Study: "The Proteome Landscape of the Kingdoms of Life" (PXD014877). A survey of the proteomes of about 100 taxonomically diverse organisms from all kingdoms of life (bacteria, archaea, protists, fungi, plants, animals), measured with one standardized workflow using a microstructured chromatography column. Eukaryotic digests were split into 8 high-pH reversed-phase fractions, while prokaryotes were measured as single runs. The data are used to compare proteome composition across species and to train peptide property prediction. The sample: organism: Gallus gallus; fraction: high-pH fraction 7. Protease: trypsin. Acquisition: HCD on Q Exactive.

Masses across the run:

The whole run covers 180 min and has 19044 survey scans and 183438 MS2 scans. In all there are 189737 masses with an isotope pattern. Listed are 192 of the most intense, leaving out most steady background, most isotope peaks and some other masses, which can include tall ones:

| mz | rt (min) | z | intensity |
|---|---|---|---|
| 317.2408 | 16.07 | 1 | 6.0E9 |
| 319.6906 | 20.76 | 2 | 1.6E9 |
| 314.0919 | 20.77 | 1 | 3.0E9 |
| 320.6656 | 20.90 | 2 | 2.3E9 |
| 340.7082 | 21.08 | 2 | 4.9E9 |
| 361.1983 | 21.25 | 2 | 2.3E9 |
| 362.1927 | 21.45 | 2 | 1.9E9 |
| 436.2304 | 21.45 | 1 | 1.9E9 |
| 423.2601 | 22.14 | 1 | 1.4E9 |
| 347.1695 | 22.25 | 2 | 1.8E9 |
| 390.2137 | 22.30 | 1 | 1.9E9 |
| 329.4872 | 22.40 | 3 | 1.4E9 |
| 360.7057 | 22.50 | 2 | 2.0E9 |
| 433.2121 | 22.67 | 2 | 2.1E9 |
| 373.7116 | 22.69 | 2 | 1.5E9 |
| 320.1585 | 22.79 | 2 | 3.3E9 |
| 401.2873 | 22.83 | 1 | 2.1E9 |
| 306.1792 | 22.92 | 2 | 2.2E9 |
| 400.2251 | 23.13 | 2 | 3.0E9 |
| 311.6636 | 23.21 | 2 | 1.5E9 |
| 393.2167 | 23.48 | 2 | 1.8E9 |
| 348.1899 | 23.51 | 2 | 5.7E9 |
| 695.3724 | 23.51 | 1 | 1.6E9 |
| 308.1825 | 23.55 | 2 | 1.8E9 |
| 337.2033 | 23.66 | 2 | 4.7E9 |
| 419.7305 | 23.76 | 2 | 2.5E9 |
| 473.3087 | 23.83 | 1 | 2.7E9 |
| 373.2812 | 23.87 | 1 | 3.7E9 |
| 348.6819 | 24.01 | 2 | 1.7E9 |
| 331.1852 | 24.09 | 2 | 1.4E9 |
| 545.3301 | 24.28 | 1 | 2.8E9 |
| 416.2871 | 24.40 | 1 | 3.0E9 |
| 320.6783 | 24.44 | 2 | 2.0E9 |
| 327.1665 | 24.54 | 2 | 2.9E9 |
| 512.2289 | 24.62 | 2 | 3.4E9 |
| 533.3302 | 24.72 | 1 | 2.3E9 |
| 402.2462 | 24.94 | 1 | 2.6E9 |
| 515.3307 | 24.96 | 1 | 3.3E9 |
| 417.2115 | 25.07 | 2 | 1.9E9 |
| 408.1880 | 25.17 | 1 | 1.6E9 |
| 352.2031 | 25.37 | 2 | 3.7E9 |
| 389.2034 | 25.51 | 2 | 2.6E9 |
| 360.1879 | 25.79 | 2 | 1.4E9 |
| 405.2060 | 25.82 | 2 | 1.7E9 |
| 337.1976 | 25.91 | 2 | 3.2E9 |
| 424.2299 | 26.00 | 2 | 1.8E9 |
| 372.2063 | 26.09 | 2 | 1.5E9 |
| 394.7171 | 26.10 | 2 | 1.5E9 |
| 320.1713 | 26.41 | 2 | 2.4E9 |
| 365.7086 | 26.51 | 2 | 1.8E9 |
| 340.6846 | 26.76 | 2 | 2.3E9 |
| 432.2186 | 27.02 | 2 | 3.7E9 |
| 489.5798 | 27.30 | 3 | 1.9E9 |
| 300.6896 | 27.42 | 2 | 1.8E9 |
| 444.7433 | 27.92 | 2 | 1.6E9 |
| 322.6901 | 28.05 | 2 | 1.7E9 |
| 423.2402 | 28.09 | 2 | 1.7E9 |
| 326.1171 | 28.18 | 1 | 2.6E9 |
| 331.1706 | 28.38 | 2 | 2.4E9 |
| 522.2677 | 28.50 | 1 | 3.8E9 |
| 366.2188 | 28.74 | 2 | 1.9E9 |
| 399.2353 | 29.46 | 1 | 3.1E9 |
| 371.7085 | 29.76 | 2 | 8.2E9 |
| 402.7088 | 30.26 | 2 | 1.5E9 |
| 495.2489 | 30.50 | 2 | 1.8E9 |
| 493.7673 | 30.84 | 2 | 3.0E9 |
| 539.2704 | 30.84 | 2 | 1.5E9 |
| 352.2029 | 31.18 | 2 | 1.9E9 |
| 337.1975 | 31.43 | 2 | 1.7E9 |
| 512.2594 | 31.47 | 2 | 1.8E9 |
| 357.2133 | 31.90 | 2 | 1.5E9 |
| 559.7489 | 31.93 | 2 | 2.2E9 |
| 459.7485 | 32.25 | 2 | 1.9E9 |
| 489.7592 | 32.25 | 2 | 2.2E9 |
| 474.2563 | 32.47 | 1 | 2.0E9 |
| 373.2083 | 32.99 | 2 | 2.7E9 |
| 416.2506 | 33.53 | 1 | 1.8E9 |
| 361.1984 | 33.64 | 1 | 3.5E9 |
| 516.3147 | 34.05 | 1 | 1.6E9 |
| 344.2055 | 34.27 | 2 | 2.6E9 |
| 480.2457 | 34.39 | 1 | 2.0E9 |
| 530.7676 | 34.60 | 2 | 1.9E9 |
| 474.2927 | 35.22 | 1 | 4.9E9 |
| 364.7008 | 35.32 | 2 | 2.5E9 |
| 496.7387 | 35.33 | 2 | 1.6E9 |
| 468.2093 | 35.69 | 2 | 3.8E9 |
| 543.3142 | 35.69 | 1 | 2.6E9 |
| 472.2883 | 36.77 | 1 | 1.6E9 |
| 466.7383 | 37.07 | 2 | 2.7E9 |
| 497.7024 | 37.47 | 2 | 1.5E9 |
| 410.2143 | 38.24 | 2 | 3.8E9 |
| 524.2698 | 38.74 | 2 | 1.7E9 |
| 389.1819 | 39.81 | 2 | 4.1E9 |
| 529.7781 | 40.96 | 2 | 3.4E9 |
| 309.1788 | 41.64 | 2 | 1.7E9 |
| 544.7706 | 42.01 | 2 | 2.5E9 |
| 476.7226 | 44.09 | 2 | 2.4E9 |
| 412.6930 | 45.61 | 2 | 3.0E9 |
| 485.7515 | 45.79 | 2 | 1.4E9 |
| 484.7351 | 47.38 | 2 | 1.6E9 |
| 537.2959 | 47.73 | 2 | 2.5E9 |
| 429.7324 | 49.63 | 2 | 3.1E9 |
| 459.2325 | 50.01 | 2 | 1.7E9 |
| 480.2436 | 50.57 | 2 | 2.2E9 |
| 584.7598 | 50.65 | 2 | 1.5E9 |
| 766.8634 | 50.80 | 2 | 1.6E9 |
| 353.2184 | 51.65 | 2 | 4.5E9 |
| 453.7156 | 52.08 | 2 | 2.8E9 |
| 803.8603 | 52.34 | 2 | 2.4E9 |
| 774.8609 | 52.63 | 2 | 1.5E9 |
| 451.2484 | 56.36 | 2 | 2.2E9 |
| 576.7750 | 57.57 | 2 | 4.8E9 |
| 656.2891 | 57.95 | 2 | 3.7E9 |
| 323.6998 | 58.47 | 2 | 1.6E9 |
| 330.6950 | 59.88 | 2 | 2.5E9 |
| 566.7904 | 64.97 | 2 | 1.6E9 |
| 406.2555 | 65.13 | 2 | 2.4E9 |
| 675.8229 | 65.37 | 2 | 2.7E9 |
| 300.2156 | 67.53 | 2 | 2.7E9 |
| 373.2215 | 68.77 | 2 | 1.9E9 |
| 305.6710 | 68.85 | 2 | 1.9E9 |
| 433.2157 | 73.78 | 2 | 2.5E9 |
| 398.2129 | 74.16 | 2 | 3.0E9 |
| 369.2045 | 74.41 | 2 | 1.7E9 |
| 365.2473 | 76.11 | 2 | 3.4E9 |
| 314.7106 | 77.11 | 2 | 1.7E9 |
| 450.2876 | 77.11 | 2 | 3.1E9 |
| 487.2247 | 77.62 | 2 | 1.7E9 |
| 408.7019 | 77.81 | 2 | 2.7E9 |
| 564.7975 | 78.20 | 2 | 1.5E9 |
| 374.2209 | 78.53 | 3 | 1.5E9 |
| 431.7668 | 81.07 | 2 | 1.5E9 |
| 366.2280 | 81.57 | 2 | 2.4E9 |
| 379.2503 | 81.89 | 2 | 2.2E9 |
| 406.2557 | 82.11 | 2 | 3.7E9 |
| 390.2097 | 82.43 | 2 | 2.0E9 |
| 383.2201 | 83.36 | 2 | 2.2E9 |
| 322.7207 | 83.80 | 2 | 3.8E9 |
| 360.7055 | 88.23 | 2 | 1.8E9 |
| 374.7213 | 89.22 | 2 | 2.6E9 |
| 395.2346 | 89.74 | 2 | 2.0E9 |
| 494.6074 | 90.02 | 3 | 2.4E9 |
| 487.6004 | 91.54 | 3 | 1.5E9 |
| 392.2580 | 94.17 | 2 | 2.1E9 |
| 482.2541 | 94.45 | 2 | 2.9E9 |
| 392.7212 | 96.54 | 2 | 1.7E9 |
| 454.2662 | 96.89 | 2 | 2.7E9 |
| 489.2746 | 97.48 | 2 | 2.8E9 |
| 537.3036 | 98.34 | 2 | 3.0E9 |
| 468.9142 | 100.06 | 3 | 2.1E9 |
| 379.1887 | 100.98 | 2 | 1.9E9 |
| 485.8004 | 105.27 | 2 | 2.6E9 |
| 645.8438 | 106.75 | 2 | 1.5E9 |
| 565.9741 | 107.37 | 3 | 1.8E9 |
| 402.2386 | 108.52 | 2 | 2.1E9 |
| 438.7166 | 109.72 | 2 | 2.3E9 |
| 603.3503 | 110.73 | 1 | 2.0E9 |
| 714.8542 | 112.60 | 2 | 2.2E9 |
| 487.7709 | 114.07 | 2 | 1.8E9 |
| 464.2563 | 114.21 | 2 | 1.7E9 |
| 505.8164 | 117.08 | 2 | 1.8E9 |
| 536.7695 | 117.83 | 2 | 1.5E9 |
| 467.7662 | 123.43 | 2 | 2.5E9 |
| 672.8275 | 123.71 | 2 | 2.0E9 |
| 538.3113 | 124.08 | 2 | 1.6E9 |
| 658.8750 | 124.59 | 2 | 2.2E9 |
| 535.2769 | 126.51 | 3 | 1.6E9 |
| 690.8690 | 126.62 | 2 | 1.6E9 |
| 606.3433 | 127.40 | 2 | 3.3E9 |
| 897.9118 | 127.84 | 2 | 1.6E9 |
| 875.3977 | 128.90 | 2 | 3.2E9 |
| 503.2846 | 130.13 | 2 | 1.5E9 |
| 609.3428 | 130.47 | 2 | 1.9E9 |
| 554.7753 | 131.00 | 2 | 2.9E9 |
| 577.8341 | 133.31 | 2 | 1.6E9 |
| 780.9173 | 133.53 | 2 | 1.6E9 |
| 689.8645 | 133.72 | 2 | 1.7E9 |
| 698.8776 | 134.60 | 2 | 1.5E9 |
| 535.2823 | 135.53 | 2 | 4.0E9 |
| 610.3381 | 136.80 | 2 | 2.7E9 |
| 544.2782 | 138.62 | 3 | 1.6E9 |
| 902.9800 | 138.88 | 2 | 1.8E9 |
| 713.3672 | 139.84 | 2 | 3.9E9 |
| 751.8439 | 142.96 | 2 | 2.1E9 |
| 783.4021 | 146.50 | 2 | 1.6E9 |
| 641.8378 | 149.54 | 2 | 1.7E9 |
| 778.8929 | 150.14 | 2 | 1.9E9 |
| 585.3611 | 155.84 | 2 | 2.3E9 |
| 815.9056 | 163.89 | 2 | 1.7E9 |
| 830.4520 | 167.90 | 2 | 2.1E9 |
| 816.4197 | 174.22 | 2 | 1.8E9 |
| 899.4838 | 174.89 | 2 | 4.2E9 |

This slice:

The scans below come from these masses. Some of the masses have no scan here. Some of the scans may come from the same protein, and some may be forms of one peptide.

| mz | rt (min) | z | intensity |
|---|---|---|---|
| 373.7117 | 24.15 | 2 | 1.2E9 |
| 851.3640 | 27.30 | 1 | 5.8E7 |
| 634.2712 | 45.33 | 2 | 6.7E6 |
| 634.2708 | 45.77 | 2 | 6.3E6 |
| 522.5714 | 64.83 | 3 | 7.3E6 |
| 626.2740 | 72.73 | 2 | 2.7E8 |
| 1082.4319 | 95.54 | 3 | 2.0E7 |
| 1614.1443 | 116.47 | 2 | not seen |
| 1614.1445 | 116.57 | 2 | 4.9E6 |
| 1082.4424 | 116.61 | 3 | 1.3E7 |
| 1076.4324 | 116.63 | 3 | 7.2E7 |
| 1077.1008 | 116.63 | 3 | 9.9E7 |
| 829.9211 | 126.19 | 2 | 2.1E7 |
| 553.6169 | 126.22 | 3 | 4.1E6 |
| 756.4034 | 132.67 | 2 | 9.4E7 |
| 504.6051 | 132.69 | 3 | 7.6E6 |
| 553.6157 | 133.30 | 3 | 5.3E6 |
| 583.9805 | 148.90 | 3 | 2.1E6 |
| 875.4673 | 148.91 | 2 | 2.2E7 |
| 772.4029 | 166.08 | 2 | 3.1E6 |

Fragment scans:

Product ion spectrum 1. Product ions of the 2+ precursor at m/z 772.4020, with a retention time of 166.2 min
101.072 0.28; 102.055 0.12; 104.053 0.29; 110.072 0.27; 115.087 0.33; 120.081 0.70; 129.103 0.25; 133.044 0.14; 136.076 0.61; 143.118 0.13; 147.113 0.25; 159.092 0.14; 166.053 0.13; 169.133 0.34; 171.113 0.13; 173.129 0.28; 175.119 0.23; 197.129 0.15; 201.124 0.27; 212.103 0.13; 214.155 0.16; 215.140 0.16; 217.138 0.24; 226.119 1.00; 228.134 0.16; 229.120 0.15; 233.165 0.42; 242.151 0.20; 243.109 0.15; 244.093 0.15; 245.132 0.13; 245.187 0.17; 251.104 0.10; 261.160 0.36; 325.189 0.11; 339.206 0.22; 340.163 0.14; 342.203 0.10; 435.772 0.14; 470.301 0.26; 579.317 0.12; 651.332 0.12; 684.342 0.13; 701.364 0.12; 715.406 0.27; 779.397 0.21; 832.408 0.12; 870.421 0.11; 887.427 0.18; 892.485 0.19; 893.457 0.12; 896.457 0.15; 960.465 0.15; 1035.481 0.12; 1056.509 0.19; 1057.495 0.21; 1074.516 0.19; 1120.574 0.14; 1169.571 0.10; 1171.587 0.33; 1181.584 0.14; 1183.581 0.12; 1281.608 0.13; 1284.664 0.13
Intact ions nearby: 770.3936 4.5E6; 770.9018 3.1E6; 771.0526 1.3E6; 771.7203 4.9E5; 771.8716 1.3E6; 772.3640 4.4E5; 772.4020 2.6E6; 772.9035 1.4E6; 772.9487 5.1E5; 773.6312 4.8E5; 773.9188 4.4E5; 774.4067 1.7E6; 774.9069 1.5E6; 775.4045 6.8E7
Fragment matches: {"a1": 101.072, "Imm-M": 104.053, "a2": 214.155, "b2": 242.151, "y2": 245.187, "b3-18": 325.189, "internal PQI": 339.206, "internal QNP": 340.163, "y4": 470.301, "b6-17": 684.342, "b6": 701.364, "b7": 832.408, "b8": 960.465, "b9-18": 1056.509, "b9-17": 1057.495, "b9": 1074.516, "b11-18": 1281.608, "y11-18": 1284.664}
Candidates, best first: {"QLTVQMMQNPQIL": 0.99}

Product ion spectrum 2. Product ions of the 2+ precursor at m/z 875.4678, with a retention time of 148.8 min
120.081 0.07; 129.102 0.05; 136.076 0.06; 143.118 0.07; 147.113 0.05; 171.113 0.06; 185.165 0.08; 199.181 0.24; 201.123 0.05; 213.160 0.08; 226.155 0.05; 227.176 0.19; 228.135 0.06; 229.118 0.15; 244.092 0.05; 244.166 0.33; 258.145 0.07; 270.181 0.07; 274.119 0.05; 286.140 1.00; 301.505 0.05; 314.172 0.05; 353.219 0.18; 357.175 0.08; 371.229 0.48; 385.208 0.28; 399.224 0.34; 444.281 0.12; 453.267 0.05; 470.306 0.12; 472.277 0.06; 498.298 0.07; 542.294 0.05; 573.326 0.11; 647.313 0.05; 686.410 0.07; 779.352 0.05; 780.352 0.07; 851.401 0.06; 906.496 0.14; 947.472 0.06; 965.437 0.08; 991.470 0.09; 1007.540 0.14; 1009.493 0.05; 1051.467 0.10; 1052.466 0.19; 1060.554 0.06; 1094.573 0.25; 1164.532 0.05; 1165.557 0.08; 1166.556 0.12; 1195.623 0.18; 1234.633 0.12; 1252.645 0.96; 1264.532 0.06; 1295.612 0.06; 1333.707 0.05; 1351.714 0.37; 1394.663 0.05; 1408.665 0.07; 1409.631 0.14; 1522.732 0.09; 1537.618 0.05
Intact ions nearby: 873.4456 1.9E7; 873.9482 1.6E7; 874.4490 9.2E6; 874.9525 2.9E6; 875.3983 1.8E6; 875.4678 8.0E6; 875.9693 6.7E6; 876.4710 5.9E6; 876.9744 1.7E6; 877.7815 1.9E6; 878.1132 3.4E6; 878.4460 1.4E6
Fragment matches: {"y1-18": 129.102, "Imm-Y": 136.076, "internal GL-28": 143.118, "y1": 147.113, "internal GL": 171.113, "internal LV-28": 185.165, "a2": 201.123, "internal LV": 213.160, "y2-18": 226.155, "b2": 229.118, "y2": 244.166, "a3": 258.145, "internal GLV": 270.181, "b3": 286.140, "a4": 371.229, "internal DGLV": 385.208, "b4": 399.224, "y4": 444.281, "b5": 498.298, "y5": 573.326, "y6": 686.410, "y8": 906.496, "y9": 1007.540, "y10": 1094.573, "y11": 1195.623, "y12-18": 1234.633, "y12": 1252.645, "y13-18": 1333.707, "y13": 1351.714}
Candidates, best first: {"LDGLVGTSTGYIESLPK": 0.99}

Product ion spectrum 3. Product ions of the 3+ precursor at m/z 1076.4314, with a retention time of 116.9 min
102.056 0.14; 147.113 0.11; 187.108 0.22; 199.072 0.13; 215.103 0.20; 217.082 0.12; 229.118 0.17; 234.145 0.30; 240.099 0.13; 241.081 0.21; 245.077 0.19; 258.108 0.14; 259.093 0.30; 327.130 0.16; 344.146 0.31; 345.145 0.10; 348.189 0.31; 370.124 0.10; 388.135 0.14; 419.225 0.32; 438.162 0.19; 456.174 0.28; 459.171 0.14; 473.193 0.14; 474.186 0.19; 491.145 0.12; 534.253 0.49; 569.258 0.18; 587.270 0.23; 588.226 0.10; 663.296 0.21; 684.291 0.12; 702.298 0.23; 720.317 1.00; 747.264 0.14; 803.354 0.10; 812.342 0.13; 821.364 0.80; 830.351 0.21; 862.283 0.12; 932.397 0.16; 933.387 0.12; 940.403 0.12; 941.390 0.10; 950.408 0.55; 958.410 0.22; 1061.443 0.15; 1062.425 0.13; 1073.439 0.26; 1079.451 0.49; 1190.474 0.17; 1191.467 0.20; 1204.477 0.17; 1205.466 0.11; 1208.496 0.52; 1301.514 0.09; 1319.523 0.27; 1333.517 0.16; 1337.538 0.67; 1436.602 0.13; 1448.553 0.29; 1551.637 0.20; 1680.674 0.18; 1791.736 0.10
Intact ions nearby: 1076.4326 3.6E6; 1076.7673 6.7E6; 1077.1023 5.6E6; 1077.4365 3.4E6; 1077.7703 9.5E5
Fragment matches: {"a1": 102.056, "y1": 147.113, "internal DV-28": 187.108, "internal SE-18": 199.072, "internal DV": 215.103, "internal SE": 217.082, "internal LD": 229.118, "y2": 234.145, "b2-18": 240.099, "b2-17": 241.081, "internal ED": 245.077, "b2": 258.108, "internal EE": 259.093, "b3-18": 327.130, "internal EDV": 344.146, "b3": 345.145, "y3": 348.189, "internal EEE-18": 370.124, "internal EEE": 388.135, "y4": 419.225, "b4-18": 456.174, "internal DVED": 459.171, "b4": 474.186, "internal DMED": 491.145, "y5": 534.253, "b5-18": 569.258, "b5": 587.270, "y6": 663.296, "b6-18": 684.291, "b6": 702.298, "y7": 720.317, "y8-18": 803.354, "b7-18": 812.342, "y8": 821.364, "b7": 830.351, "y9-18": 932.397, "y9-17": 933.387, "b8-18": 940.403, "b8-17": 941.390, "y9": 950.408, "b8": 958.410, "y10-18": 1061.443, "y10-17": 1062.425, "b9": 1073.439, "y10": 1079.451, "y11-18": 1190.474, "y11-17": 1191.467, "b10": 1204.477, "y11": 1208.496, "y12-18": 1319.523, "b11": 1333.517, "y12": 1337.538, "y13": 1436.602, "b12": 1448.553, "y14": 1551.637, "y15": 1680.674}
Candidates, best first: {"EQSELDQQDMEDVEDVEEEETGEDANSK": 0.99}

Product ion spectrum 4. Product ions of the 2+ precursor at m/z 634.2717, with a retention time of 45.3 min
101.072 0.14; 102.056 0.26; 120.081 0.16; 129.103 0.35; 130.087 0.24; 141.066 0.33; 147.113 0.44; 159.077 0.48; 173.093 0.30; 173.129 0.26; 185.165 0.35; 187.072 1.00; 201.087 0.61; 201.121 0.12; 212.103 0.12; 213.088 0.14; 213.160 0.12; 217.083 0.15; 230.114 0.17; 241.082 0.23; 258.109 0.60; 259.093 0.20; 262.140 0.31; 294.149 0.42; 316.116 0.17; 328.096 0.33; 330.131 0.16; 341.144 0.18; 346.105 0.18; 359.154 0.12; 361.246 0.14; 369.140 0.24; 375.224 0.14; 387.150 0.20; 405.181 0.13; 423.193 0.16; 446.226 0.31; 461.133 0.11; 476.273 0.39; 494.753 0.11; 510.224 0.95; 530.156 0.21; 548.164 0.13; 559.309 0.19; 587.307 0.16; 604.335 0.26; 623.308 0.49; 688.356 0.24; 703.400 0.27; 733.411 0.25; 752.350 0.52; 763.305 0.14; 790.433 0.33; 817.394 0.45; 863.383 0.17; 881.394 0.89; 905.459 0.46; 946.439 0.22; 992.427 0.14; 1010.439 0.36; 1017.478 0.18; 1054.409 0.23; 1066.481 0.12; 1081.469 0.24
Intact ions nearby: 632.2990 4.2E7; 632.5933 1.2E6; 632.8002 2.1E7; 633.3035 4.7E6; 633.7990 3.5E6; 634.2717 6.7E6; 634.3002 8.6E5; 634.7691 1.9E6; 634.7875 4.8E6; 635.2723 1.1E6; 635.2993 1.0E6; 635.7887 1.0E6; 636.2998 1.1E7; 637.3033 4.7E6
Fragment matches: {"Imm-E": 102.056, "y1-18": 129.103, "y1-17": 130.087, "y1": 147.113, "a2": 159.077, "internal AE-28": 173.093, "b2": 187.072, "internal AE": 201.087, "a3": 230.114, "internal EE-18": 241.082, "b3": 258.109, "internal EE": 259.093, "y2": 294.149, "internal DAE": 316.116, "internal AEE": 330.131, "b4-18": 369.140, "b4": 387.150, "y3-18": 405.181, "y3": 423.193, "y4-64": 446.226, "y4": 510.224, "y5-64": 559.309, "y5": 623.308, "y6-64": 688.356, "y6": 752.350, "y7-64": 817.394, "y7-18": 863.383, "y7": 881.394, "y8-64": 946.439, "y8-18": 992.427, "y8": 1010.439, "y9-64": 1017.478, "y9": 1081.469}
Candidates, best first: {"ADAEEEISEM[+15.9949]K": 0.99}
Probable second peptide in the scan: ESM[+15.9949]DSVQTLDK, charge 2, m/z 634.79; its peaks: b2 217.083, y2 262.140, y3 375.224, y4 476.273, y5 604.335, y6 703.400, y7 790.433, y8 905.459

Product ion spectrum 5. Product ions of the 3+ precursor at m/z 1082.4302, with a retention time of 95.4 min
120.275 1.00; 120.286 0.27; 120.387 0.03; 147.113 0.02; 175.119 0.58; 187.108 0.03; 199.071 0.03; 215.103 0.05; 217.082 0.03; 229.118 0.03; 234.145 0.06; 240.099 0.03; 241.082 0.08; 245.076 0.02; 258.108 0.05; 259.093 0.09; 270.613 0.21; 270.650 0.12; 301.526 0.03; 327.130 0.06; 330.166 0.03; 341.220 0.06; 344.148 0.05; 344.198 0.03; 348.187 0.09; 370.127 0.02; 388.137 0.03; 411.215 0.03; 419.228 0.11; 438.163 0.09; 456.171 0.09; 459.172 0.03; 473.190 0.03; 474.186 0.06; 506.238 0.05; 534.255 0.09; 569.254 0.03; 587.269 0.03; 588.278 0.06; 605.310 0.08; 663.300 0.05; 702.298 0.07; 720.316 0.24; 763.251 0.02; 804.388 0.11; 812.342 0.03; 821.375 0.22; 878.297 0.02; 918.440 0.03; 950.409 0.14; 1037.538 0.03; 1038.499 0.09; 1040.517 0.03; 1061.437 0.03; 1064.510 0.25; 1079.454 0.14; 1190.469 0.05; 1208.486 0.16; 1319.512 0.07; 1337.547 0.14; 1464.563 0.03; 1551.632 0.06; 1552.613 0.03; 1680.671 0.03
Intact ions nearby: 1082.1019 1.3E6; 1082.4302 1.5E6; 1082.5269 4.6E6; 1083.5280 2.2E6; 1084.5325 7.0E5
Fragment matches: {"y1": 147.113, "y2": 234.145, "b2-18": 240.099, "b2-17": 241.082, "b2": 258.108, "b3-18": 327.130, "internal SEL": 330.166, "internal EDV": 344.148, "y3": 348.187, "internal EEE-18": 370.127, "internal EEE": 388.137, "y4": 419.228, "b4-18": 456.171, "internal DVED": 459.172, "internal EDVE": 473.190, "b4": 474.186, "y5": 534.255, "b5-18": 569.254, "b5": 587.269, "b5 M+1": 588.278, "y6": 663.300, "b6": 702.298, "y7": 720.316, "b7-18": 812.342, "y8": 821.375, "y9": 950.409, "y10-18": 1061.437, "y10": 1079.454, "y11-18": 1190.469, "y11": 1208.486, "y12-18": 1319.512, "y12": 1337.547, "b12": 1464.563, "y14": 1551.632, "y15": 1680.671}
Candidates, best first: {"EQSELDQQDM[+15.9949]EDVEDVEEEETGEDANSK with an M+2 precursor": 0.98}

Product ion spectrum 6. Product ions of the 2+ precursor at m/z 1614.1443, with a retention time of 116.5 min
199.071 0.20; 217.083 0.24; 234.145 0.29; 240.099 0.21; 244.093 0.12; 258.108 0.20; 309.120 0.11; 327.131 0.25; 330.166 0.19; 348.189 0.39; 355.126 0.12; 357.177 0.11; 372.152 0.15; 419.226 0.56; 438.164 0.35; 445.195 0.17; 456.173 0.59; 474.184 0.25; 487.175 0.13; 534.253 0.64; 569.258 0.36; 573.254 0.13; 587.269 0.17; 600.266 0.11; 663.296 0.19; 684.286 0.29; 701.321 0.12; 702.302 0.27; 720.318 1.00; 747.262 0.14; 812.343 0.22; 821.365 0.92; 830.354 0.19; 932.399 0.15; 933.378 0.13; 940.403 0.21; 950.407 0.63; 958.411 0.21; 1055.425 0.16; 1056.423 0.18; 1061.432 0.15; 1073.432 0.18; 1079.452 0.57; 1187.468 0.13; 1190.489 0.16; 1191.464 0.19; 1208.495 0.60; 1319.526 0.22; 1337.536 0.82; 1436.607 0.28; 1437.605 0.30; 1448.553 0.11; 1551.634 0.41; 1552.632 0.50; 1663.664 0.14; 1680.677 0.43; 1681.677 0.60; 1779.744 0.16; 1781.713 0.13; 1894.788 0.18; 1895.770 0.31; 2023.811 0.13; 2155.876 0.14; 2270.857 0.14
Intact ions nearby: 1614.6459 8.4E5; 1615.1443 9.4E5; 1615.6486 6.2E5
Same neutral mass as scan 3, in a different charge state and at about the same time. The peaks in common include scan 3's y8, y9, y10, y11, y12, y13, y14 and y15.
Fragment matches: {"internal SE-18": 199.071, "internal SE": 217.083, "y2": 234.145, "b2-18": 240.099, "internal DQ": 244.093, "b2": 258.108, "b3-18": 327.131, "internal SEL": 330.166, "y3": 348.189, "internal LDQ": 357.177, "internal DQQ": 372.152, "y4": 419.226, "internal SELD": 445.195, "b4-18": 456.173, "b4": 474.184, "y5": 534.253, "b5-18": 569.258, "b5": 587.269, "y6": 663.296, "b6-18": 684.286, "b6": 702.302, "y7": 720.318, "b7-18": 812.343, "y8": 821.365, "b7": 830.354, "y9-18": 932.399, "y9-17": 933.378, "b8-18": 940.403, "y9": 950.407, "b8": 958.411, "b9-18": 1055.425, "b9-17": 1056.423, "y10-18": 1061.432, "b9": 1073.432, "y10": 1079.452, "y11-18": 1190.489, "y11-17": 1191.464, "y11": 1208.495, "y12-18": 1319.526, "y12": 1337.536, "y13": 1436.607, "y13 M+1": 1437.605, "b12": 1448.553, "y14": 1551.634, "y14 M+1": 1552.632, "y15": 1680.677, "y15 M+1": 1681.677, "y16": 1779.744, "y18": 2023.811}
Candidates, best first: {"EQSELDQQDMEDVEDVEEEETGEDANSK": 0.99}

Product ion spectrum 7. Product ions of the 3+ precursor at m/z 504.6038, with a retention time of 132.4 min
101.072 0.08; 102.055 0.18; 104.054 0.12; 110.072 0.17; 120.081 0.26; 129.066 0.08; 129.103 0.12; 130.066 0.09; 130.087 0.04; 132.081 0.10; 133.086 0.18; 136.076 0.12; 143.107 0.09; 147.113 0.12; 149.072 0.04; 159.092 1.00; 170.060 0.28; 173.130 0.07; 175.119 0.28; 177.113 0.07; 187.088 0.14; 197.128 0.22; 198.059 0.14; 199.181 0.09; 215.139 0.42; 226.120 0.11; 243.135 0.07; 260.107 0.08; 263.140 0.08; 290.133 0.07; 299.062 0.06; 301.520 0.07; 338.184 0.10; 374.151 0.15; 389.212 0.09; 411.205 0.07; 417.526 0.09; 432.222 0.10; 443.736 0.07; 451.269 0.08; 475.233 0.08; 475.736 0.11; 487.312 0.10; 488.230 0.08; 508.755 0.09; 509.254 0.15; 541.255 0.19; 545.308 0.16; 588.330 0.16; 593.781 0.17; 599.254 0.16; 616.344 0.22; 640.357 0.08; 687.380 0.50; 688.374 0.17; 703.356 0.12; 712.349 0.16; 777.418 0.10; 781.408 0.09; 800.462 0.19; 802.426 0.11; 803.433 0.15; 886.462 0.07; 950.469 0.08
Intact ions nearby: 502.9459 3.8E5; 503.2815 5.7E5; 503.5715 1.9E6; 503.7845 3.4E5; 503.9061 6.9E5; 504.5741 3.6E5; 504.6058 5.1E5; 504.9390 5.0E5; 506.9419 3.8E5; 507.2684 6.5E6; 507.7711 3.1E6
Fragment matches: {"Imm-Q": 101.072, "Imm-E": 102.055, "Imm-M": 104.054, "y1": 175.119, "b2": 260.107, "b3": 374.151, "y3": 432.222, "y4": 545.308, "y5": 616.344, "y6": 687.380, "b6": 712.349, "y7": 800.462}
Candidates, best first: {"MQNPQILAALQER": 0.99}
Probable second peptide in the scan: ELWMM[+15.9949]VDHLYR, charge 3, m/z 503.57; its peaks: b2 243.135, y2 338.184, y3 451.269, y4 588.330, y5 703.356, y6 802.426

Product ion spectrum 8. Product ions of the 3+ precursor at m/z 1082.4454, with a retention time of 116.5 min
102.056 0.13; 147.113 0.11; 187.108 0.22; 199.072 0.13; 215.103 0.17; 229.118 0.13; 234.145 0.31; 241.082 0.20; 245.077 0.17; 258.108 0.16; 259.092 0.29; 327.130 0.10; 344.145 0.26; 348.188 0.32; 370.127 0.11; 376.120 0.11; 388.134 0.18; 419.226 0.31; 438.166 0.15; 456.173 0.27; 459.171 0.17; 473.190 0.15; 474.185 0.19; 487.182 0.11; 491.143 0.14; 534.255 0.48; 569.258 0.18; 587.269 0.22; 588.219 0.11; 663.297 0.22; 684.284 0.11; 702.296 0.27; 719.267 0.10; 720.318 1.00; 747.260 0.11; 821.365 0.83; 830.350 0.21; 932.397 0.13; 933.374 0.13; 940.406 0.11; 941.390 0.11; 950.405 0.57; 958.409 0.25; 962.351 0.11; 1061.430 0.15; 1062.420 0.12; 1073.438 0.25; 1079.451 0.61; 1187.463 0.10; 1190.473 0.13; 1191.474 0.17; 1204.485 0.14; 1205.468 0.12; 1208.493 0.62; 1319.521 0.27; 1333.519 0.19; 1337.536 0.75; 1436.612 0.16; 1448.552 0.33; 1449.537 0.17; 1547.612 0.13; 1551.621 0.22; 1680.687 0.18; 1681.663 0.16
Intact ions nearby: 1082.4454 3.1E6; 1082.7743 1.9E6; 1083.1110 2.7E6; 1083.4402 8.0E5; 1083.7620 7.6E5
Fragment matches: {"a1": 102.056, "y1": 147.113, "internal DV-28": 187.108, "internal DV": 215.103, "internal LD": 229.118, "y2": 234.145, "b2-17": 241.082, "internal ED": 245.077, "b2": 258.108, "internal EE": 259.092, "b3-18": 327.130, "internal EDV": 344.145, "y3": 348.188, "internal EEE-18": 370.127, "internal EEE": 388.134, "y4": 419.226, "b4-18": 456.173, "internal DVED": 459.171, "internal EDVE": 473.190, "b4": 474.185, "internal DQQD": 487.182, "y5": 534.255, "b5-18": 569.258, "b5": 587.269, "y6": 663.297, "b6-18": 684.284, "b6": 702.296, "y7": 720.318, "y8": 821.365, "b7": 830.350, "y9-18": 932.397, "y9-17": 933.374, "b8-18": 940.406, "b8-17": 941.390, "y9": 950.405, "b8": 958.409, "y10-18": 1061.430, "y10-17": 1062.420, "b9": 1073.438, "y10": 1079.451, "y11-18": 1190.473, "y11-17": 1191.474, "y11": 1208.493, "y12-18": 1319.521, "y12": 1337.536, "y13": 1436.612, "y14": 1551.621, "y15": 1680.687}
Candidates, best first: {"EQSELDQQDM[+15.9949]EDVEDVEEEETGEDANSK with an M+2 precursor": 0.90}

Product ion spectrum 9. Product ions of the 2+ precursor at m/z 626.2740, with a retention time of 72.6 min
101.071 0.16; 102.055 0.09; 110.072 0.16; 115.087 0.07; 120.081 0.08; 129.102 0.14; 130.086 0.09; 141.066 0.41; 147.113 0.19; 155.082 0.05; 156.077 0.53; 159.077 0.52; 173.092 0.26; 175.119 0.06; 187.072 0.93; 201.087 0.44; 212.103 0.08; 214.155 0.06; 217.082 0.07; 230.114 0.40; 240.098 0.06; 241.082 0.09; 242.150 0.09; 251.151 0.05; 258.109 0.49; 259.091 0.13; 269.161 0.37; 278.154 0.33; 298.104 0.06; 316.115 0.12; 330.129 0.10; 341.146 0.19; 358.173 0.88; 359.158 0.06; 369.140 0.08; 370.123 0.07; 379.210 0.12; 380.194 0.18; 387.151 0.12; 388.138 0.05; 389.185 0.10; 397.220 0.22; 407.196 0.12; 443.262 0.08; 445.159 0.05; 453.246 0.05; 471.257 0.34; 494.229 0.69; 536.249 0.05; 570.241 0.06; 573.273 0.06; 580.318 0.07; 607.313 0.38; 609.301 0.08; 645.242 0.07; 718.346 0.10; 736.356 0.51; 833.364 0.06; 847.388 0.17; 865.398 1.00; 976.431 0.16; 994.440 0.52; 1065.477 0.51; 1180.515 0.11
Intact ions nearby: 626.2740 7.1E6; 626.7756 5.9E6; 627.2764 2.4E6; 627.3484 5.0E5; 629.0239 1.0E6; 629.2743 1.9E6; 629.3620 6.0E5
Relative to scan 4, this peptide measures about 16.00 Da lighter. Shared peaks include that scan's b2, b3, b4 and y1. Shifted by that mass: scan 4's y2 to 278.154, y3 to 407.196, y4 to 494.229, y5 to 607.313, y6 to 736.356.
Fragment matches: {"Imm-E": 102.055, "y1-18": 129.102, "y1-17": 130.086, "y1": 147.113, "a2": 159.077, "internal AE-28": 173.092, "b2": 187.072, "internal AE": 201.087, "internal SE": 217.082, "a3": 230.114, "b3-18": 240.098, "internal EE-18": 241.082, "b3": 258.109, "internal EE": 259.091, "y2": 278.154, "internal DAE-18": 298.104, "internal DAE": 316.115, "internal AEE": 330.129, "a4": 359.158, "b4-18": 369.140, "internal EEE-18": 370.123, "b4": 387.151, "internal EEE": 388.138, "y3-18": 389.185, "y3": 407.196, "internal DAEE": 445.159, "y4": 494.229, "y5": 607.313, "b6": 645.242, "y6-18": 718.346, "y6": 736.356, "y7-18": 847.388, "y7": 865.398, "y8-18": 976.431, "y8": 994.440, "y9": 1065.477, "y10": 1180.515}
Candidates, best first: {"ADAEEEISEMK": 0.99}

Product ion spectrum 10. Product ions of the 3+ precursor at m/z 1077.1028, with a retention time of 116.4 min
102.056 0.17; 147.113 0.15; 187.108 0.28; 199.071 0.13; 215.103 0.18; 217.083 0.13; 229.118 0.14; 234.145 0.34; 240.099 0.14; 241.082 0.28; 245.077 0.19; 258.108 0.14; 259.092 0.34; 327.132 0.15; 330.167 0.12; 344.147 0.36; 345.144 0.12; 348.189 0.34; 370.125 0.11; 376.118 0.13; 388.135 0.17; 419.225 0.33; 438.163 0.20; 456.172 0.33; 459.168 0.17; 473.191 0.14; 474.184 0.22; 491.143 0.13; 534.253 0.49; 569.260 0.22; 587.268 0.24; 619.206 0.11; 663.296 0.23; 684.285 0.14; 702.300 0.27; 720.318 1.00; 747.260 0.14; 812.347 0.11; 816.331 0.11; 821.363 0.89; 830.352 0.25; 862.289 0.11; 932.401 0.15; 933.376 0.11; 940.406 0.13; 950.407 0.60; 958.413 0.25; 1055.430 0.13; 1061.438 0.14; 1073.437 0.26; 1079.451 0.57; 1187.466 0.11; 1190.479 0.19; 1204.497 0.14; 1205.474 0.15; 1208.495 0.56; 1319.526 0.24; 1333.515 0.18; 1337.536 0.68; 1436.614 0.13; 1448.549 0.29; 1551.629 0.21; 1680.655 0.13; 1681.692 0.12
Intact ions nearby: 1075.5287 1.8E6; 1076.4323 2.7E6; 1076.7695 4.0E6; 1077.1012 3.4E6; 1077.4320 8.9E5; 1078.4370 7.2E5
Fragment matches: {"a1": 102.056, "y1": 147.113, "internal DV-28": 187.108, "internal SE-18": 199.071, "internal DV": 215.103, "internal SE": 217.083, "internal LD": 229.118, "y2": 234.145, "b2-18": 240.099, "b2-17": 241.082, "internal ED": 245.077, "b2": 258.108, "internal EE": 259.092, "b3-18": 327.132, "internal SEL": 330.167, "internal EDV": 344.147, "b3": 345.144, "y3": 348.189, "internal EEE-18": 370.125, "internal DME": 376.118, "internal EEE": 388.135, "y4": 419.225, "b4-18": 456.172, "internal EDVE": 473.191, "b4": 474.184, "internal DMED": 491.143, "y5": 534.253, "b5-18": 569.260, "b5": 587.268, "y6": 663.296, "b6-18": 684.285, "b6": 702.300, "y7": 720.318, "b7-18": 812.347, "y8": 821.363, "b7": 830.352, "y9-18": 932.401, "y9-17": 933.376, "b8-18": 940.406, "y9": 950.407, "b8": 958.413, "b9-18": 1055.430, "y10-18": 1061.438, "b9": 1073.437, "y10": 1079.451, "y11-18": 1190.479, "y11": 1208.495, "y12-18": 1319.526, "b11": 1333.515, "y12": 1337.536, "y13": 1436.614, "b12": 1448.549, "y14": 1551.629}
Candidates, best first: {"EQSELDQQDMEDVEDVEEEETGEDANSK with an M+2 precursor": 0.99}

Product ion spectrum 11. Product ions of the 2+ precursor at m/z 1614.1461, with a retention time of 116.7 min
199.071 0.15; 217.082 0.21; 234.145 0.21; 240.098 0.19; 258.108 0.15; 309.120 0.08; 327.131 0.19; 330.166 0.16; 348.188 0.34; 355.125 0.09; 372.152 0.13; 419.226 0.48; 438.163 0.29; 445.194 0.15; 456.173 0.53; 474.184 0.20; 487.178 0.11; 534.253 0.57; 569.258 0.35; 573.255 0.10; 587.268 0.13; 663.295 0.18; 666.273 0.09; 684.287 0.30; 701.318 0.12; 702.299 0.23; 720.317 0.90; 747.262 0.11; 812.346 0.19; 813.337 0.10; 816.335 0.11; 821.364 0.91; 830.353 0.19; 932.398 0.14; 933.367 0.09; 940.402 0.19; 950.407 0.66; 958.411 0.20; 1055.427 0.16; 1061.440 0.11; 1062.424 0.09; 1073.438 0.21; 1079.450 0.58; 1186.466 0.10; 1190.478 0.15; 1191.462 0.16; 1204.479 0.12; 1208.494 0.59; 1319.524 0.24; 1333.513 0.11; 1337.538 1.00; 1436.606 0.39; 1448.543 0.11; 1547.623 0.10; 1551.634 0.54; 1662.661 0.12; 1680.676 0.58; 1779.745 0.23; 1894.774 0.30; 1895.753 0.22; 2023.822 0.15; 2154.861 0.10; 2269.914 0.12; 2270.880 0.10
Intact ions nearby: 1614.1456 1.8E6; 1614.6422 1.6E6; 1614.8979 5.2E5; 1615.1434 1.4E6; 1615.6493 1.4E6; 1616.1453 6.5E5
The same precursor as scan 6 and at about the same time. Recurring here: scan 6's y10, y11, y12, y13, y14, y15, y16 and y18.
Fragment matches: {"internal SE-18": 199.071, "internal SE": 217.082, "y2": 234.145, "b2-18": 240.098, "b2": 258.108, "b3-18": 327.131, "internal SEL": 330.166, "y3": 348.188, "internal DQQ": 372.152, "y4": 419.226, "internal SELD": 445.194, "b4-18": 456.173, "b4": 474.184, "internal DQQD": 487.178, "y5": 534.253, "b5-18": 569.258, "b5": 587.268, "y6": 663.295, "b6-18": 684.287, "b6": 702.299, "y7": 720.317, "b7-18": 812.346, "y8": 821.364, "b7": 830.353, "y9-18": 932.398, "b8-18": 940.402, "y9": 950.407, "b8": 958.411, "b9-18": 1055.427, "y10-18": 1061.440, "y10-17": 1062.424, "b9": 1073.438, "y10": 1079.450, "b10-18": 1186.466, "y11-18": 1190.478, "y11-17": 1191.462, "b10": 1204.479, "y11": 1208.494, "y12-18": 1319.524, "b11": 1333.513, "y12": 1337.538, "y13": 1436.606, "b12": 1448.543, "b13": 1547.623, "y14": 1551.634, "y15-18": 1662.661, "y15": 1680.676, "y16": 1779.745, "y17": 1894.774, "y18": 2023.822, "y19": 2154.861}
Candidates, best first: {"EQSELDQQDMEDVEDVEEEETGEDANSK": 0.99}

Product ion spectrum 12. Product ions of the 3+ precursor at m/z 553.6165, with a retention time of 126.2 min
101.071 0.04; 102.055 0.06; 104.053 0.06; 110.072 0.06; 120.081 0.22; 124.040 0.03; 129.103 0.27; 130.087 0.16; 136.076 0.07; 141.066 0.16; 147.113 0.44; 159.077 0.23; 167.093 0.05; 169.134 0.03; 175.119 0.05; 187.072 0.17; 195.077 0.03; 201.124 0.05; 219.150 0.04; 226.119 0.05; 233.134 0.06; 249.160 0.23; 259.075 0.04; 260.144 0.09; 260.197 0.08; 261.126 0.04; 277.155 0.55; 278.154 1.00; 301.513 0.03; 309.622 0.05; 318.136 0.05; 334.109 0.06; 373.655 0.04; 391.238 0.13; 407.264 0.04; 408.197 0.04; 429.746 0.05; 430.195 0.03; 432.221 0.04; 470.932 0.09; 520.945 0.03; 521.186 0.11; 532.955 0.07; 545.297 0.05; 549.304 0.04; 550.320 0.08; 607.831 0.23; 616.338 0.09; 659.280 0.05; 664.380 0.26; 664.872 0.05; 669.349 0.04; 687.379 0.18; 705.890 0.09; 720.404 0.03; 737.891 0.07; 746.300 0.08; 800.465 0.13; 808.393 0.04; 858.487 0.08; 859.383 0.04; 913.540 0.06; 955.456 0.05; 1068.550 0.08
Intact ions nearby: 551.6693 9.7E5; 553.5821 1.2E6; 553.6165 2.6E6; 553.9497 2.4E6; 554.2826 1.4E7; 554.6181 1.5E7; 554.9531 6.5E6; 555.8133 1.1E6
Relative to scan 7, the neutral mass is about 147.04 Da heavier. The peaks in common include scan 7's y1, y3, y4, y5, y6 and y7. Shifted by that mass: scan 7's b3 to 521.186 (b4 here), b6 to 859.383 (b7 here).
Fragment matches: {"Imm-Q": 101.071, "Imm-E": 102.055, "Imm-M": 104.053, "y1": 175.119, "y3": 432.221, "b4": 521.186, "y4": 545.297, "y5": 616.338, "y6": 687.379, "b6": 746.300, "y7": 800.465, "b7": 859.383, "y8": 913.540}
Candidates, best first: {"M[+15.9949]MQNPQILAALQER": 0.50, "MM[+15.9949]QNPQILAALQER": 0.35}
The peaks do not settle the modification site.

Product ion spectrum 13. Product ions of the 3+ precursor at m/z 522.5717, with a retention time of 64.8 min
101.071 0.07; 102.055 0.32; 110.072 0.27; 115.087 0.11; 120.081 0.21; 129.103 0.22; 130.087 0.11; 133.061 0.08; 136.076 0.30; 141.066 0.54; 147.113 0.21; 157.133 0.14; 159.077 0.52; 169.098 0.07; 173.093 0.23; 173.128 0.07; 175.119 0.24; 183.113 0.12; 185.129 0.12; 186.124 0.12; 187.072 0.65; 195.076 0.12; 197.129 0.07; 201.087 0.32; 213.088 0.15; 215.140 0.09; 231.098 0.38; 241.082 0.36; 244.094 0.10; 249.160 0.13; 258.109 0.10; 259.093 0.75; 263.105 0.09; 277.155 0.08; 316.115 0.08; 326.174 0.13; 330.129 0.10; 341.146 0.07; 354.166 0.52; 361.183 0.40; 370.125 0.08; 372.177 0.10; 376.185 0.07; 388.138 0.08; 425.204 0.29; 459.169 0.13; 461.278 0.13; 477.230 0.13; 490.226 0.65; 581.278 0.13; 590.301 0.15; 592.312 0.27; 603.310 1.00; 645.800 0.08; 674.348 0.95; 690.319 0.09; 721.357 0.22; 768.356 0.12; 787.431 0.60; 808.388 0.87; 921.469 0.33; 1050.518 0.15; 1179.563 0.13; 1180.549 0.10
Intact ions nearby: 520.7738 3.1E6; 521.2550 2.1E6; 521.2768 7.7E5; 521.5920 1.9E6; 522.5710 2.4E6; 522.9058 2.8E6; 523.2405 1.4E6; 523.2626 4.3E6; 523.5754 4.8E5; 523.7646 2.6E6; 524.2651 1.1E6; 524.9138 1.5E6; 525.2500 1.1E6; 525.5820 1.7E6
Relative to scan 9, the neutral mass is about 314.16 Da heavier. Shared peaks include that scan's b2, b3 and y1. Moved by the same mass: scan 9's y2 to 592.312 (y4 here), y3 to 721.357 (y5 here), y4 to 808.388 (y6 here), y5 to 921.469 (y7 here), y6 to 1050.518 (y8 here).
Fragment matches: {"Imm-E": 102.055, "y1-18": 129.103, "y1-17": 130.087, "y1": 147.113, "a2": 159.077, "b2": 187.072, "b3": 258.109, "internal DAE": 316.115, "internal AEE": 330.129, "internal EEI-18": 354.166, "y5^2": 361.183, "internal EEE-18": 370.125, "internal EEI": 372.177, "internal EEE": 388.138, "y3": 461.278, "y9-18^2": 581.278, "y4": 592.312, "y10-18^2": 645.800, "y11^2": 690.319, "y5": 721.357, "y6": 808.388, "y7": 921.469, "y8": 1050.518, "y9": 1179.563}
Candidates, best first: {"ADAEEEISEMK[+57.0215]EK": 0.70, "ADAEEEISEMKE[+57.0215]K": 0.05}
The peaks do not settle the modification site.

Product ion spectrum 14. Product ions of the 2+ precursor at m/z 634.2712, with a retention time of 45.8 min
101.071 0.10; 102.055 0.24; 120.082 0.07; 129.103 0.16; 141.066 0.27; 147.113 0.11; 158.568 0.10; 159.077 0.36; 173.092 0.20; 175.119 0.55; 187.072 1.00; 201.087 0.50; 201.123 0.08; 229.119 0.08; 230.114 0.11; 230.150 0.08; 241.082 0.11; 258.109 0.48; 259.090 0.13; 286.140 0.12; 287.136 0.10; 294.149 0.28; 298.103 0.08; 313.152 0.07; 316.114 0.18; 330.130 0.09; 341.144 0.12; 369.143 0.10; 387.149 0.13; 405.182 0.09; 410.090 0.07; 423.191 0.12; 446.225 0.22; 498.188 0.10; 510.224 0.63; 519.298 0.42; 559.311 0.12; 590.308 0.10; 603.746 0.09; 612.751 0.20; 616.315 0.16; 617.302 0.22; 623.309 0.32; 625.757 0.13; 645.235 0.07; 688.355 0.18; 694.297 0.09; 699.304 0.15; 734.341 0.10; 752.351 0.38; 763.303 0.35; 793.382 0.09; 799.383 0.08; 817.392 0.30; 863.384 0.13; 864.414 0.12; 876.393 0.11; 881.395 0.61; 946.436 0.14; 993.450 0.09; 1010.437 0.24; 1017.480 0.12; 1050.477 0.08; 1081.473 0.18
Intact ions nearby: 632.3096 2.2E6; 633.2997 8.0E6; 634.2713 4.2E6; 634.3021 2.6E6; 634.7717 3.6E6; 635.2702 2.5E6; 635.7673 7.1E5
The same precursor as scan 4. Shared peaks include scan 4's y2, y3, y4, y5, y6, y7, y8 and y9.
Fragment matches: {"Imm-E": 102.055, "y1-18": 129.103, "y1": 147.113, "a2": 159.077, "internal AE-28": 173.092, "b2": 187.072, "internal AE": 201.087, "internal IS": 201.123, "a3": 230.114, "y2-64": 230.150, "b3": 258.109, "y2": 294.149, "internal DAE-18": 298.103, "internal DAE": 316.114, "internal AEE": 330.130, "b4-18": 369.143, "b4": 387.149, "y3-18": 405.182, "y3": 423.191, "y4-64": 446.225, "b5-18": 498.188, "y4": 510.224, "y5-64": 559.311, "y5": 623.309, "p-17^2": 625.757, "b6": 645.235, "y6-64": 688.355, "y6-18": 734.341, "y6": 752.351, "y7-64": 817.392, "y7-18": 863.384, "y7": 881.395, "y8-64": 946.436, "y8": 1010.437, "y9-64": 1017.480, "y9": 1081.473}
Candidates, best first: {"ADAEEEISEM[+15.9949]K": 0.99}

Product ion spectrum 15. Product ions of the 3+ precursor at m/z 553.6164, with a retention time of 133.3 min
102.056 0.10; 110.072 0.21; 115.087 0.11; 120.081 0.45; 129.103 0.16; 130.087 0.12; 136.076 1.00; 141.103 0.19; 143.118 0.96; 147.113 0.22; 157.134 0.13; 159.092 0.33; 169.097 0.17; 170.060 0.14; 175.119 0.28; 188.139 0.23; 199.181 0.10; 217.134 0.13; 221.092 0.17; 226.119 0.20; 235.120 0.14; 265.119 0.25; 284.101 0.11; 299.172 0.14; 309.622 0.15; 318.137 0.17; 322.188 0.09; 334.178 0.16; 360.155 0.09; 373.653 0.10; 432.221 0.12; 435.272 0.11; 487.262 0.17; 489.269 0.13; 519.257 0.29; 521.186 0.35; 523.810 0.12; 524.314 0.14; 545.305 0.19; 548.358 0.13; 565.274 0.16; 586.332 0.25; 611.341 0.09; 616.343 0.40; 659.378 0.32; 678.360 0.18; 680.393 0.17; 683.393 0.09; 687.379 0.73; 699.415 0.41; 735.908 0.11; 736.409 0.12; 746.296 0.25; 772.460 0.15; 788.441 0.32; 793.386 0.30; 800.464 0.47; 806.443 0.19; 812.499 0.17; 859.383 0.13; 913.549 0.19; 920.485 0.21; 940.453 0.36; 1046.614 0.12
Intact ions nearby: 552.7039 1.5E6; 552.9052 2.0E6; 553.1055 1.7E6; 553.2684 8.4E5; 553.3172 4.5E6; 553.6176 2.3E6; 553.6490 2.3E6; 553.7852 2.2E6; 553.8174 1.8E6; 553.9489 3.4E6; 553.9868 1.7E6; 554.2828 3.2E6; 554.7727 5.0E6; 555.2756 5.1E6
Compared with scan 7, the neutral mass is about 147.04 Da heavier. Recurring here: that scan's y1, y3, y4, y5, y6 and y7. Shifted by that mass: that scan's b3 to 521.186 (b4 here), b6 to 859.383 (b7 here).
Fragment matches: {"Imm-E": 102.056, "y1": 175.119, "y3": 432.221, "b4": 521.186, "y4": 545.305, "y5": 616.343, "y6": 687.379, "b6": 746.296, "y7": 800.464, "b7": 859.383, "y8": 913.549}
Candidates, best first: {"M[+15.9949]MQNPQILAALQER": 0.60, "MM[+15.9949]QNPQILAALQER": 0.35}
The peaks do not settle the modification site.

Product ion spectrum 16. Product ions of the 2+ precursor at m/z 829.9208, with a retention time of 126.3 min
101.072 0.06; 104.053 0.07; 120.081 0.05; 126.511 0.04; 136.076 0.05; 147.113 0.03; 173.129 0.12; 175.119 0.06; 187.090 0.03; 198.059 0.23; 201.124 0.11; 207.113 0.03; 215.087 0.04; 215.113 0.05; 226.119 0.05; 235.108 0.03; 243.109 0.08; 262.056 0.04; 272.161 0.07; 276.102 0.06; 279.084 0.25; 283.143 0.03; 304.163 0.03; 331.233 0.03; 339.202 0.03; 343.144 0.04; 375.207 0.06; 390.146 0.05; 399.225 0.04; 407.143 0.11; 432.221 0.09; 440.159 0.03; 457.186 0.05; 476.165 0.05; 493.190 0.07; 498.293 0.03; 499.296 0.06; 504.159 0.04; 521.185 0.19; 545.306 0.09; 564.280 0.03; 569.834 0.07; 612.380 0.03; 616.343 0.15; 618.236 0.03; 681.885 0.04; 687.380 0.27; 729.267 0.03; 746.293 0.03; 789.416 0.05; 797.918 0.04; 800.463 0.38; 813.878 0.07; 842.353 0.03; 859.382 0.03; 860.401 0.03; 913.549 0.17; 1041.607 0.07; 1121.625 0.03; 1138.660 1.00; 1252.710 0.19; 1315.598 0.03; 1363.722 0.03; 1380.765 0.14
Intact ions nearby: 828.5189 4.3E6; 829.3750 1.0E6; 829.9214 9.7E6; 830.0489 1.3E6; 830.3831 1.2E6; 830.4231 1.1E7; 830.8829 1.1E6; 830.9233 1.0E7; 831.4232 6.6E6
Against scan 7, this peptide measures about 147.04 Da heavier. The peaks in common include that scan's y1, y3, y4, y5, y6 and y7. Moved by the same mass: scan 7's b2 to 407.143 (b3 here), b3 to 521.185 (b4 here), b6 to 859.382 (b7 here).
Fragment matches: {"Imm-Q": 101.072, "Imm-M": 104.053, "y1": 175.119, "b2-64": 215.087, "internal QN-28": 215.113, "internal PQ": 226.119, "internal QN": 243.109, "internal M[+15.9949]Q": 276.102, "b2": 279.084, "y2": 304.163, "internal PQI": 339.202, "b3-64": 343.144, "internal M[+15.9949]QN": 390.146, "b3": 407.143, "y3": 432.221, "b4-64": 457.186, "a4": 493.190, "b4-17": 504.159, "b4": 521.185, "y4": 545.306, "y10^2": 569.834, "y5": 616.343, "b5": 618.236, "y12-18^2": 681.885, "y6": 687.380, "b6-17": 729.267, "b6": 746.293, "p-64^2": 797.918, "y7": 800.463, "b7-17": 842.353, "b7": 859.382, "y8": 913.549, "y9": 1041.607, "y10-17": 1121.625, "y10": 1138.660, "y11": 1252.710, "y12": 1380.765}
Candidates, best first: {"MM[+15.9949]QNPQILAALQER": 0.80, "M[+15.9949]MQNPQILAALQER": 0.20}
The peaks do not settle the modification site.

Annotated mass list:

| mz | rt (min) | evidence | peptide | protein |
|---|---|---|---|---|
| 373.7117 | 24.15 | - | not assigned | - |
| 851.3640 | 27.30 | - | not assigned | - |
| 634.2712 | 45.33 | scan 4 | ADAEEEISEM[+15.9949]K | a variant or close relative of NAP1L1 |
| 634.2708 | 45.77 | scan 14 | ADAEEEISEM[+15.9949]K | a variant or close relative of NAP1L1 |
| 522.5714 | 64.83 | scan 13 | ADAEEEISEMK[+57.0215]EK (uncertain) | a variant or close relative of NAP1L1, if the peptide is right |
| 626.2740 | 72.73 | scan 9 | ADAEEEISEMK | a variant or close relative of NAP1L1 |
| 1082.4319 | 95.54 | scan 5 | EQSELDQQDM[+15.9949]EDVEDVEEEETGEDANSK with an M+2 precursor | NAP1L1 |
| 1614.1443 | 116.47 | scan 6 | EQSELDQQDMEDVEDVEEEETGEDANSK | NAP1L1 |
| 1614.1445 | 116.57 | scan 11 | EQSELDQQDMEDVEDVEEEETGEDANSK | NAP1L1 |
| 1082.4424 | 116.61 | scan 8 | EQSELDQQDM[+15.9949]EDVEDVEEEETGEDANSK with an M+2 precursor | NAP1L1 |
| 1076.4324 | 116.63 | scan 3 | EQSELDQQDMEDVEDVEEEETGEDANSK | NAP1L1 |
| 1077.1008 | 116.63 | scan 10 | EQSELDQQDMEDVEDVEEEETGEDANSK with an M+2 precursor | NAP1L1 |
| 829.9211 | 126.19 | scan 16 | MM[+15.9949]QNPQILAALQER (site uncertain) | NAP1L1 |
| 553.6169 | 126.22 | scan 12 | M[+15.9949]MQNPQILAALQER (site uncertain) | NAP1L1 |
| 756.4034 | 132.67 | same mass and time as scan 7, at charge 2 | MQNPQILAALQER | NAP1L1 |
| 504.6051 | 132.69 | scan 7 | MQNPQILAALQER | NAP1L1 |
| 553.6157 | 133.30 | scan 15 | M[+15.9949]MQNPQILAALQER (site uncertain) | NAP1L1 |
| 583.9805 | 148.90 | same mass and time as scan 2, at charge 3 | LDGLVGTSTGYIESLPK | NAP1L1 |
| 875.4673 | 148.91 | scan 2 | LDGLVGTSTGYIESLPK | NAP1L1 |
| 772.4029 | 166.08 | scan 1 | QLTVQMMQNPQIL | NAP1L1 |

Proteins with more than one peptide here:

- Scans 1, 2, 3, 4, 5, 6, 7, 8, 9, 10, 11, 12, 14, 15 and 16: 6 peptides of Nucleosome assembly protein 1 like 1 (NAP1L1, E1BZS2) or of its close relatives. Scan 13 may belong here too.